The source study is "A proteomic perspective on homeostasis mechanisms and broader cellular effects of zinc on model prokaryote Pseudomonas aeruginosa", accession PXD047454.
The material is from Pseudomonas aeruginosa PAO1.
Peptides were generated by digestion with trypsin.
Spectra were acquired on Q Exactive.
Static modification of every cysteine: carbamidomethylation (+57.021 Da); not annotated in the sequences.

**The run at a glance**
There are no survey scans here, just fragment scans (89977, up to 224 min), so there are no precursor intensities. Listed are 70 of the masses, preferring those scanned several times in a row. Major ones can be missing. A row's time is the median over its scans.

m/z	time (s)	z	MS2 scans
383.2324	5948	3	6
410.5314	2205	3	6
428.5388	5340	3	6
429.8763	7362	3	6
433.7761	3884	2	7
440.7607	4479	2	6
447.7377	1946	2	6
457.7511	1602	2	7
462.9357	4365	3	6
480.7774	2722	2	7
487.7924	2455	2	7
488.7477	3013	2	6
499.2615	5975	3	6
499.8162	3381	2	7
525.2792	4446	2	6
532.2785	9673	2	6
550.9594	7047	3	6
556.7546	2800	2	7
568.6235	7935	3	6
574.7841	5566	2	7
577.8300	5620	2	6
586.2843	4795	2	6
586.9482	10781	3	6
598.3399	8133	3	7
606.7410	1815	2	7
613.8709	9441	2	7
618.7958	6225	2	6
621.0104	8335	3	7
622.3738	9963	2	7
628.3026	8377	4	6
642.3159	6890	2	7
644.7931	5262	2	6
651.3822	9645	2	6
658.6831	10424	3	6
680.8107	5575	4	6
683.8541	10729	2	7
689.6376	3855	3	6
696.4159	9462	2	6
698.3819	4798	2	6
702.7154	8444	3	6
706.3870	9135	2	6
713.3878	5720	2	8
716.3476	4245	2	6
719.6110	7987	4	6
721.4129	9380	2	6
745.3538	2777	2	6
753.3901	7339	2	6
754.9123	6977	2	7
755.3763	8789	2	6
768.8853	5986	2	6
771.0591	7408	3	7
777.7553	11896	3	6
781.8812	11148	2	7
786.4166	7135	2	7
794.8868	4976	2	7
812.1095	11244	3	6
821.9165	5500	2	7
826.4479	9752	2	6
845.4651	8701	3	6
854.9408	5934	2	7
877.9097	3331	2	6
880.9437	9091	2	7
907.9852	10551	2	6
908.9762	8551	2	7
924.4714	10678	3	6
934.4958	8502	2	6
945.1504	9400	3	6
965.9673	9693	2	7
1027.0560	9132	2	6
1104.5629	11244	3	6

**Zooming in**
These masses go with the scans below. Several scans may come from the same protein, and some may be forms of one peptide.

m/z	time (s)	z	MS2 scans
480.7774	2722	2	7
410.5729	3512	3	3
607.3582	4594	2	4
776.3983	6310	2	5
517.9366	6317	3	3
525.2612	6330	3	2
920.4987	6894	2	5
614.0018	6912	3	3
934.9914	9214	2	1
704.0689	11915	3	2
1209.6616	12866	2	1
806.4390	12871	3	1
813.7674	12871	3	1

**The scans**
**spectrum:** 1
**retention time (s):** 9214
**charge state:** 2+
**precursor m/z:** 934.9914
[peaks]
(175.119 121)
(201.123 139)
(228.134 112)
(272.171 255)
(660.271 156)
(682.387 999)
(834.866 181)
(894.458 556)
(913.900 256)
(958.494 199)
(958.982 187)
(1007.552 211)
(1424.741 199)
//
Peptide: LGGAFSTEVLPDPIAEPR (90%)
From: Protein nucleotidyltransferase YdiU (ydiU, Q9HUE6)
Peak labels: 175.119: y1; 272.171: y2; 682.387: y6; 1007.552: y9; 228.134: b3

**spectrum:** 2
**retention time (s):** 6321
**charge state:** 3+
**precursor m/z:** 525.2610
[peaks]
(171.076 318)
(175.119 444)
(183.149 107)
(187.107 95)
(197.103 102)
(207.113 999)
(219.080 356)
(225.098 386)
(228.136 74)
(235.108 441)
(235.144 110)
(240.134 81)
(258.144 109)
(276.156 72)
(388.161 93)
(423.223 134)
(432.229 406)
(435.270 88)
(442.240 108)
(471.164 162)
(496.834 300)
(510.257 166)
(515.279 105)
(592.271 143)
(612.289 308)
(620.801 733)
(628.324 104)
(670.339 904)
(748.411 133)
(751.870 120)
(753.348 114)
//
Peptide: AYVQQVDQGQIFR with a sodium ion in place of a proton (+21.982 Da) (unlocalised) (90%)
From: Glycine zipper 2TM domain-containing protein (PA1053, Q9I4S1)
Peak labels: 175.119: y1; 435.270: y3; 748.411: y6; 620.801: y10++; 670.339: y11++; 751.870: y12++; 235.108: b2; 612.289: y10-NH3++; 207.113: a2; 228.136: int(VQ)

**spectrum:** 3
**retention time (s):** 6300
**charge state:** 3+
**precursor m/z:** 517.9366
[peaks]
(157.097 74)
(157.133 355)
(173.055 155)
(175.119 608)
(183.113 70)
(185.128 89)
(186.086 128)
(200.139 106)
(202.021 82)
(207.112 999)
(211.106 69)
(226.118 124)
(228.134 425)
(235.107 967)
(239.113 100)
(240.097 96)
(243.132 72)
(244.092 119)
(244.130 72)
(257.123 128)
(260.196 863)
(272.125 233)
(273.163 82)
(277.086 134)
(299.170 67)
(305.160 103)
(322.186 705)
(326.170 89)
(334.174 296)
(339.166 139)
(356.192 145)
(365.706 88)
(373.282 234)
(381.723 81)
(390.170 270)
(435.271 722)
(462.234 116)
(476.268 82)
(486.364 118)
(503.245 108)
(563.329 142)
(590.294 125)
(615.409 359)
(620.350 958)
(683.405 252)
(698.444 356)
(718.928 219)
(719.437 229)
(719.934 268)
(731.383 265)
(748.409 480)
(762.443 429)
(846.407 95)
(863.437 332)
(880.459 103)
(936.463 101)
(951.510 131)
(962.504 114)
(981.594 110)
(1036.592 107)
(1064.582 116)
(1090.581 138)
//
Against scan 2, the neutral mass is about 21.97 Da lighter. Shared peaks include scan 2's b2, y1, y3 and y6.
Peptide: AYVQQVDQGQIFR (99%)
From: Glycine zipper 2TM domain-containing protein (PA1053, Q9I4S1)
Peak labels: 175.119: y1; 322.186: y2; 435.271: y3; 563.329: y4; 620.350: y5; 748.409: y6; 863.437: y7; 962.504: y8; 235.107: b2; 334.174: b3; 462.234: b4; 590.294: b5; 305.160: y2-NH3; 731.383: y6-NH3; 846.407: y7-NH3; 207.112: a2; 186.086: int(QG); 200.139: int(VQ-CO); 228.134: int(VQ); 244.092: int(DQ); 257.123: int(QQ); 299.170: int(GQI); 356.192: int(VQQ)
Likely co-fragmented peptide: DGVM(ox)ELIIK, charge 2, m/z 517.28; its peaks: 173.055: b2; 260.196: y2; 272.125: b3; 373.282: y3; 486.364: y4; 615.409: y5; 762.443: y6

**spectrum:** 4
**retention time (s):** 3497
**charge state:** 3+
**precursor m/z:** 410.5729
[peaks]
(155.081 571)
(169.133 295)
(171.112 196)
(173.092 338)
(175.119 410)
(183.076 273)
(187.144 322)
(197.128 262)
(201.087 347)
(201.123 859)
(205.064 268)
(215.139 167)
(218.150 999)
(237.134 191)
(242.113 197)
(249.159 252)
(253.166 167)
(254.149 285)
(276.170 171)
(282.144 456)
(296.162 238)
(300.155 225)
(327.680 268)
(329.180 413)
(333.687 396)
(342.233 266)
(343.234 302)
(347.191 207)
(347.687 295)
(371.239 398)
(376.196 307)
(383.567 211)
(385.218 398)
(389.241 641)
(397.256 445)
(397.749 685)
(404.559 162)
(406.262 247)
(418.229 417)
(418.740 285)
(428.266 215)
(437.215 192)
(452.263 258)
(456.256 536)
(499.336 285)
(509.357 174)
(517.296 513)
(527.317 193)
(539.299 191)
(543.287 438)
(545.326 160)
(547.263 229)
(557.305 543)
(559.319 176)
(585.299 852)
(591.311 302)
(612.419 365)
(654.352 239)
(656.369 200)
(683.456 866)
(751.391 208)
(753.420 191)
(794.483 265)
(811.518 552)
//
Peptide: M(ox)GTIQALRPVK (99%)
From: Glycine zipper 2TM domain-containing protein (PA1053, Q9I4S1)
Peak labels: 343.234: y3; 499.336: y4; 612.419: y5; 683.456: y6; 342.233: y6++; 811.518: y7; 406.262: y7++; 205.064: b2; 794.483: y7-NH3; 397.749: y7-NH3++; 242.113: b3-CH4SO; 389.241: p-CH4SO+++
Likely co-fragmented peptide: RVEAEVEAEAK, charge 3, m/z 410.88; its peaks: 218.150: y2; 347.191: y3; 385.218: b3; 418.229: y4; 456.256: b4; 585.299: b5

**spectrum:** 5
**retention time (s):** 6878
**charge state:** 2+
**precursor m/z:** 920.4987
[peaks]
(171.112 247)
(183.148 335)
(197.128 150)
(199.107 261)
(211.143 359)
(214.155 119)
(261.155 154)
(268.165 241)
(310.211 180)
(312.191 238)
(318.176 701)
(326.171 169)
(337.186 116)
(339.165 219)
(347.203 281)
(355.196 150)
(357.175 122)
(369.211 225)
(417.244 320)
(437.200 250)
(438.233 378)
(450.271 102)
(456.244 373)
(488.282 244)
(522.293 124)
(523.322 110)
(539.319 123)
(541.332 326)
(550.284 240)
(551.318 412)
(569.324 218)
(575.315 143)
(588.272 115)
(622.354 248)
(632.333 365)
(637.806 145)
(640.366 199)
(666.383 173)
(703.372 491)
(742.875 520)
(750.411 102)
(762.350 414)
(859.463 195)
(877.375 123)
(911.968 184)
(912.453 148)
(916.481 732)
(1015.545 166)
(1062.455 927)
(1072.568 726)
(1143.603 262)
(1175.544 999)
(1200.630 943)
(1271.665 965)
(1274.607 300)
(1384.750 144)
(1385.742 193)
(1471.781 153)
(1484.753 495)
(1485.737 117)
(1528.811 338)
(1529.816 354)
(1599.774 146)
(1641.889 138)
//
Peptide: TPIGSIAGAGVGGVAGSAVGGGK (99%)
From: Glycine zipper 2TM domain-containing protein (PA1053, Q9I4S1)
Peak labels: 261.155: y3; 318.176: y4; 417.244: y5; 488.282: y6; 575.315: y7; 632.333: y8; 703.372: y9; 859.463: y11; 916.481: y12; 1015.545: y13; 1072.568: y14; 1143.603: y15; 1200.630: y16; 1271.665: y17; 1384.750: y18; 1471.781: y19; 1528.811: y20; 1641.889: y21; 199.107: b2; 312.191: b3; 369.211: b4; 456.244: b5; 569.324: b6; 640.366: b7; 438.233: b5-H2O; 551.318: b6-H2O; 622.354: b7-H2O; 750.411: b9-H2O; 171.112: a2; 541.332: a6; 183.148: int(PI-CO); 211.143: int(PI); 268.165: int(PIG); 355.196: int(PIGS); 539.319: int(PIGSIA); 1385.742: y18 isotope; 1529.816: y20 isotope
Likely co-fragmented peptide: QLDPLVIGQDHYDTAR, charge 2, m/z 920.96; its peaks: 347.203: y3; 357.175: b3; 666.383: b6; 762.350: y6; 877.375: y7; 1062.455: y9; 1175.544: y10; 1274.607: y11; 1484.753: y13; 1599.774: y14

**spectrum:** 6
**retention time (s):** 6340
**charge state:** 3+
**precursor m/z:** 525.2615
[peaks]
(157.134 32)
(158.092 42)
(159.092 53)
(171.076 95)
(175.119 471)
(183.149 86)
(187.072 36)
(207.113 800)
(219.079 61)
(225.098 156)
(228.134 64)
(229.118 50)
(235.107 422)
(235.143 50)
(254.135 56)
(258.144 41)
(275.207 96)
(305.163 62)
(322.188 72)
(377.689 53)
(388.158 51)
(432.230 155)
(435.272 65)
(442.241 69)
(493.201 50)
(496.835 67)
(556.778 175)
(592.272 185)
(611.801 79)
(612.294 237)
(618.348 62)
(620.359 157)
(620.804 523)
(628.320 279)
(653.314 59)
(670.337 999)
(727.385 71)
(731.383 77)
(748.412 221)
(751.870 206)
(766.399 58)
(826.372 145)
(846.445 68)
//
The same precursor as scan 2 and at about the same time. The peaks in common include that scan's b2, y1, y3, y6, y10++, y11++ and y12++.
Peptide: AYVQQVDQGQIFR with a sodium ion in place of a proton (+21.982 Da) (unlocalised) (90%)
From: Glycine zipper 2TM domain-containing protein (PA1053, Q9I4S1)
Peak labels: 175.119: y1; 322.188: y2; 435.272: y3; 620.359: y5; 748.412: y6; 556.778: y9++; 620.804: y10++; 670.337: y11++; 751.870: y12++; 235.107: b2; 826.372: b7; 158.092: y1-NH3; 305.163: y2-NH3; 731.383: y6-NH3; 611.801: y10-H2O++; 612.294: y10-NH3++; 207.113: a2; 228.134: int(VQ); 493.201: int(QQVD(na))

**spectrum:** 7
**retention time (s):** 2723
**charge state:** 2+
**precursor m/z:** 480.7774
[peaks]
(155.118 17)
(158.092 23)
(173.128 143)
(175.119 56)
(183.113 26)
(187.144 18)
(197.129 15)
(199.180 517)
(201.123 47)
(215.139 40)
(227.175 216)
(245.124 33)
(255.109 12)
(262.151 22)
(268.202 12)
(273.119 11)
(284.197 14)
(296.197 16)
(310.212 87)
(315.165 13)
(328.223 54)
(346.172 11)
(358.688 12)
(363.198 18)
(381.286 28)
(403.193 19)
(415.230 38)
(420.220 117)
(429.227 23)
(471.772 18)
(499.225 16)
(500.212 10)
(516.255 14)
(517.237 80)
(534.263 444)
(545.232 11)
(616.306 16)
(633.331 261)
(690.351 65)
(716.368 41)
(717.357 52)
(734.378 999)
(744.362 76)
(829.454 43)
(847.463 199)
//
Peptide: ILTVNGTSR (99%)
From: Glycine zipper 2TM domain-containing protein (PA1053, Q9I4S1)
Peak labels: 175.119: y1; 262.151: y2; 363.198: y3; 420.220: y4; 534.263: y5; 633.331: y6; 734.378: y7; 847.463: y8; 227.175: b2; 328.223: b3; 158.092: y1-NH3; 245.124: y2-NH3; 346.172: y3-NH3; 403.193: y4-NH3; 516.255: y5-H2O; 517.237: y5-NH3; 616.306: y6-NH3; 716.368: y7-H2O; 717.357: y7-NH3; 358.688: y7-H2O++; 829.454: y8-H2O; 415.230: y8-H2O++; 310.212: b3-H2O; 199.180: a2; 471.772: p-H2O++; 173.128: int(TV-CO); 183.113: int(TV-H2O); 187.144: int(LT-CO); 197.129: int(LT-H2O); 201.123: int(TV); 215.139: int(LT); 255.109: int(NGT-H2O); 273.119: int(NGT); 315.165: int(TVN)

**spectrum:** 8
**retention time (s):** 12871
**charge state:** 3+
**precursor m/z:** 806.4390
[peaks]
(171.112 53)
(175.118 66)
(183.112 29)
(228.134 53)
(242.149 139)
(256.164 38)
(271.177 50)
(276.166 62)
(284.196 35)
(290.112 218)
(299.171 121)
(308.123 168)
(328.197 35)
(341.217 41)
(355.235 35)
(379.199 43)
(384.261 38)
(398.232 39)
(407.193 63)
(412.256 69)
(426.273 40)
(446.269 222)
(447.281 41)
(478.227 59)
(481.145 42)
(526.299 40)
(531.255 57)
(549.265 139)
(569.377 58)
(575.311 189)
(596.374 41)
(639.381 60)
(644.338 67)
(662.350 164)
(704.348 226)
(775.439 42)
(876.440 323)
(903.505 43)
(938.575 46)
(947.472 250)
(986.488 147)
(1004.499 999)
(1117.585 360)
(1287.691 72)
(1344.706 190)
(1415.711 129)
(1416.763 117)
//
Peptide: GSYVAAIIGAVAGGLLGAATEEGLTR (99%)
From: Glycine zipper 2TM domain-containing protein (PA1053, Q9I4S1)
Peak labels: 175.118: y1; 276.166: y2; 446.269: y4; 575.311: y5; 704.348: y6; 876.440: y8; 947.472: y9; 1004.499: y10; 1117.585: y11; 1287.691: y13; 644.338: y13++; 1344.706: y14; 308.123: b3; 407.193: b4; 478.227: b5; 549.265: b6; 662.350: b7; 775.439: b8; 986.488: y10-H2O; 290.112: b3-H2O; 531.255: b6-H2O; 379.199: a4; 171.112: int(VA); 228.134: int(GAV); 242.149: int(VAA); 256.164: int(AAI); 284.196: int(IIG); 299.171: int(GAVA); 341.217: int(IGAV); 355.235: int(VAAI)

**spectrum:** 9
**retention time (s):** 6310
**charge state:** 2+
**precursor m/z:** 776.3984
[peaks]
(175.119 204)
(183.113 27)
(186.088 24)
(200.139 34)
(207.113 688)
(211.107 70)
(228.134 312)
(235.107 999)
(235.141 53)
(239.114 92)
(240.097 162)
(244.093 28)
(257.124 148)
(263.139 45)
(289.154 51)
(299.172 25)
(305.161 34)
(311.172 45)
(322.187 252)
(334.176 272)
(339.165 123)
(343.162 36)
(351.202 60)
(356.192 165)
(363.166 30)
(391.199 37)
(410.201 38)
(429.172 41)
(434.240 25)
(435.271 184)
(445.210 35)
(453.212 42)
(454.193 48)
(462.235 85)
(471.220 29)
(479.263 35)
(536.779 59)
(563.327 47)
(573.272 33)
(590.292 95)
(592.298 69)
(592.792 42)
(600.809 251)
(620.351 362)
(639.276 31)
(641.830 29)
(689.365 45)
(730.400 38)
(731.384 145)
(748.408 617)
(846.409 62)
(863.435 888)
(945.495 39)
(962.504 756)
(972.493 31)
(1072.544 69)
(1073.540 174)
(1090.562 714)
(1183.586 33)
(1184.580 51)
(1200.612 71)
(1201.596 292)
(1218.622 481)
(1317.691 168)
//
The same neutral mass as scan 3, in a different charge state and at about the same time. Recurring here: scan 3's y1, y2, y3, y4, y5, y6, y7 and y8.
Peptide: AYVQQVDQGQIFR (99%)
From: Glycine zipper 2TM domain-containing protein (PA1053, Q9I4S1)
Peak labels: 175.119: y1; 322.187: y2; 435.271: y3; 563.327: y4; 620.351: y5; 748.408: y6; 863.435: y7; 962.504: y8; 1090.562: y9; 1218.622: y10; 1317.691: y11; 235.107: b2; 334.176: b3; 462.235: b4; 590.292: b5; 689.365: b6; 305.161: y2-NH3; 731.384: y6-NH3; 846.409: y7-NH3; 1072.544: y9-H2O; 1073.540: y9-NH3; 536.779: y9-H2O++; 1200.612: y10-H2O; 1201.596: y10-NH3; 600.809: y10-H2O++; 445.210: b4-NH3; 573.272: b5-NH3; 207.113: a2; 434.240: a4; 186.088: int(QG); 200.139: int(VQ-CO); 228.134: int(VQ); 244.093: int(DQ); 257.124: int(QQ); 263.139: int(YV); 299.172: int(GQI); 343.162: int(QVD); 356.192: int(VQQ); 391.199: int(YVQ); 429.172: int(DQGQ); 471.220: int(QQVD)

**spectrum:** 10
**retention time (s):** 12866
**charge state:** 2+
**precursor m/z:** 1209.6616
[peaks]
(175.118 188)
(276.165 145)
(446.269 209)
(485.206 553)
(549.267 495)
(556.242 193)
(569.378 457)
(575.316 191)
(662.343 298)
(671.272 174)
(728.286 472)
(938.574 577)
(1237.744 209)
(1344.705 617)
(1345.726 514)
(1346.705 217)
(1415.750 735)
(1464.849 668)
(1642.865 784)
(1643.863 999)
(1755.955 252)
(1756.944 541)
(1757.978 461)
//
Peptide: GSYVAAIIGAVAGGLLGAATEEGLTR as its M+1 isotope (90%)
From: Glycine zipper 2TM domain-containing protein (PA1053, Q9I4S1)
Peak labels: 175.118: y1; 276.165: y2; 446.269: y4; 575.316: y5; 1344.705: y14; 1415.750: y15; 1642.865: y18; 1755.955: y19; 549.267: b6; 662.343: b7; 1643.863: y18 isotope; 1756.944: y19 isotope

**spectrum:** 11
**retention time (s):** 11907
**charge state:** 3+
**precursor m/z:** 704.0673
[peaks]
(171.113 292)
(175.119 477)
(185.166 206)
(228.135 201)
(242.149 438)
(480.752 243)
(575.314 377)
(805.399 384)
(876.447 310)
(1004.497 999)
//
Against scan 8, the neutral mass is about 307.12 Da lighter. Recurring here: that scan's y1, y5, y8 and y10. Shifted by that mass: scan 8's b5 to 171.113 (b2 here), b6 to 242.149 (b3 here).
Peptide: VAAIIGAVAGGLLGAATEEGLTR (90%)
From: Glycine zipper 2TM domain-containing protein (PA1053, Q9I4S1)
Peak labels: 175.119: y1; 575.314: y5; 805.399: y7; 876.447: y8; 1004.497: y10; 171.113: b2; 242.149: b3; 228.135: int(GAV)

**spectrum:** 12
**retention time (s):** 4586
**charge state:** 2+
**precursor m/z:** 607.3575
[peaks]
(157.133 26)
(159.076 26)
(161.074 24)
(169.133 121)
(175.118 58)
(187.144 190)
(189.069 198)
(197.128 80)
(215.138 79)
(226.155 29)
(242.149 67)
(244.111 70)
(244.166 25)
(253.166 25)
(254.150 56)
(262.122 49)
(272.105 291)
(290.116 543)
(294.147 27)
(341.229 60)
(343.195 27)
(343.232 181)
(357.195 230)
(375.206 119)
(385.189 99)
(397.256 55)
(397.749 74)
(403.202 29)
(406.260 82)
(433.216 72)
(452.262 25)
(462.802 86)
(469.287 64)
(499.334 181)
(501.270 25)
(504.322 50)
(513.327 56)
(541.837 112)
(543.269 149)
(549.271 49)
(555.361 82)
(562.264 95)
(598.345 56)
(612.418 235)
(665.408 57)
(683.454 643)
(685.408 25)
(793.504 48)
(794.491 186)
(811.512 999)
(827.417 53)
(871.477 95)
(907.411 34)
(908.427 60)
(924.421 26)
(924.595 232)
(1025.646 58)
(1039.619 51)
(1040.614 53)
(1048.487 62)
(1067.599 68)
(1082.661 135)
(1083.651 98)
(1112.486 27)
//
Compared with scan 4, this peptide measures about 16.00 Da lighter. Recurring here: that scan's y3, y4, y5, y6, y7 and y7++. Shifted by that mass: scan 4's b2 to 189.069.
Peptide: MGTIQALRPVK (99%)
From: Glycine zipper 2TM domain-containing protein (PA1053, Q9I4S1)
Peak labels: 343.232: y3; 499.334: y4; 612.418: y5; 683.454: y6; 811.512: y7; 406.260: y7++; 924.595: y8; 462.802: y8++; 1025.646: y9; 513.327: y9++; 1082.661: y10; 541.837: y10++; 189.069: b2; 290.116: b3; 403.202: b4; 871.477: b8; 1067.599: b10; 794.491: y7-NH3; 397.749: y7-NH3++; 504.322: y9-H2O++; 272.105: b3-H2O; 385.189: b4-H2O; 161.074: a2; 262.122: a3; 375.206: a4; 598.345: p-H2O++; 159.076: int(GT); 169.133: int(PV-CO); 187.144: int(TI-CO); 197.128: int(PV); 215.138: int(TI); 242.149: int(IQ); 341.229: int(ALR); 343.195: int(TIQ); 469.287: int(QALR)

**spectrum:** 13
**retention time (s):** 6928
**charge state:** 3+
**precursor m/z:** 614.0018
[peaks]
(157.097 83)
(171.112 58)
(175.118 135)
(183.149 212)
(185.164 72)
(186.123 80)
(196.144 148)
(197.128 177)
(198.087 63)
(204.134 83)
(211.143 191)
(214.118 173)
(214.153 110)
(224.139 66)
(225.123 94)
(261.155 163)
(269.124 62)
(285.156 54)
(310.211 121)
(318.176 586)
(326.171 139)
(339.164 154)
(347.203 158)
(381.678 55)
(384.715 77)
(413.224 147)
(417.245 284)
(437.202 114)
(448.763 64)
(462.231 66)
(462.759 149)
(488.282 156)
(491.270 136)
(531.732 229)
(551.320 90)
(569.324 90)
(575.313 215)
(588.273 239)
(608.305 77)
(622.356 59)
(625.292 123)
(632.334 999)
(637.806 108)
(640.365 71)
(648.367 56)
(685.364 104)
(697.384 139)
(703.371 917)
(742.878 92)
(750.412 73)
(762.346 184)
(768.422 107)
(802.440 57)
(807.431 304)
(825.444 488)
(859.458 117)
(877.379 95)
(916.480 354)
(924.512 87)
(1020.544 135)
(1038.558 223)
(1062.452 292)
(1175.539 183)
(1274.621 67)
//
The same neutral mass as scan 5, at another charge. The peaks in common include scan 5's y4, y5, y6, y7, y8, y9, y11 and y12.
Peptide: TPIGSIAGAGVGGVAGSAVGGGK (95%)
From: Glycine zipper 2TM domain-containing protein (PA1053, Q9I4S1)
Peak labels: 204.134: y2; 261.155: y3; 318.176: y4; 417.245: y5; 488.282: y6; 575.313: y7; 632.334: y8; 703.371: y9; 802.440: y10; 859.458: y11; 916.480: y12; 569.324: b6; 640.365: b7; 697.384: b8; 768.422: b9; 825.444: b10; 924.512: b11; 1038.558: b13; 186.123: y2-H2O; 685.364: y9-H2O; 551.320: b6-H2O; 622.356: b7-H2O; 750.412: b9-H2O; 807.431: b10-H2O; 1020.544: b13-H2O; 171.112: a2; 157.097: int(GV); 183.149: int(PI-CO); 211.143: int(PI); 214.118: int(GVG); 285.156: int(GAGV)

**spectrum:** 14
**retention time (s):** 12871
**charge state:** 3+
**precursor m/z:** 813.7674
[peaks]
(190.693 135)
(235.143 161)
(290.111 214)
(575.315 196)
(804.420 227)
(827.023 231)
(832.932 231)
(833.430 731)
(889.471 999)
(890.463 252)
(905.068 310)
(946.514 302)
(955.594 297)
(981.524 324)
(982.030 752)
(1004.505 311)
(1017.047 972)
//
Peptide: GSYVAAIIGAVAGGLLGAATEEGLTR with a sodium ion in place of a proton (+21.982 Da); the site is not settled (40%)
From: Glycine zipper 2TM domain-containing protein (PA1053, Q9I4S1), if the peptide is right
Peak labels: 575.315: y5; 804.420: y17++; 832.932: y18++; 889.471: y19++; 981.524: y21++; 1017.047: y22++; 290.111: b3-H2O; 982.030: y21++ isotope

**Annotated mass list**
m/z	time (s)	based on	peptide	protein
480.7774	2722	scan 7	ILTVNGTSR	Glycine zipper 2TM domain-containing protein (Q9I4S1)
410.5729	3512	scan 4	M(ox)GTIQALRPVK	Glycine zipper 2TM domain-containing protein (Q9I4S1)
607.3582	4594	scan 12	MGTIQALRPVK	Glycine zipper 2TM domain-containing protein (Q9I4S1)
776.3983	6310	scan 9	AYVQQVDQGQIFR	Glycine zipper 2TM domain-containing protein (Q9I4S1)
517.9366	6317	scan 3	AYVQQVDQGQIFR	Glycine zipper 2TM domain-containing protein (Q9I4S1)
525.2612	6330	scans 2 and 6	AYVQQVDQGQIFR, carrying a sodium ion in place of a proton (+21.982 Da) at an undetermined site	Glycine zipper 2TM domain-containing protein (Q9I4S1)
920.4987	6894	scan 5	TPIGSIAGAGVGGVAGSAVGGGK	Glycine zipper 2TM domain-containing protein (Q9I4S1)
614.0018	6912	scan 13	TPIGSIAGAGVGGVAGSAVGGGK	Glycine zipper 2TM domain-containing protein (Q9I4S1)
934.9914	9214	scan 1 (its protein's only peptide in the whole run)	LGGAFSTEVLPDPIAEPR	ydiU (rests on one peptide)
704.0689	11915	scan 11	VAAIIGAVAGGLLGAATEEGLTR	Glycine zipper 2TM domain-containing protein (Q9I4S1)
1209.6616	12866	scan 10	GSYVAAIIGAVAGGLLGAATEEGLTR as its M+1 isotope	Glycine zipper 2TM domain-containing protein (Q9I4S1)
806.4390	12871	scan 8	GSYVAAIIGAVAGGLLGAATEEGLTR	Glycine zipper 2TM domain-containing protein (Q9I4S1)
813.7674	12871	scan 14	GSYVAAIIGAVAGGLLGAATEEGLTR plus a sodium ion in place of a proton (+21.982 Da), site not determined (only a guess)	Glycine zipper 2TM domain-containing protein (Q9I4S1), if the peptide is right

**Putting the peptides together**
- Scans 2, 3, 4, 5, 6, 7, 8, 9, 10, 11, 12 and 13: 6 peptides of Glycine zipper 2TM domain-containing protein (PA1053, Q9I4S1). These scans cover residues 43-53, 59-107, 124-136 and 143-151 of its 154 residues. Scan 14 may belong here too.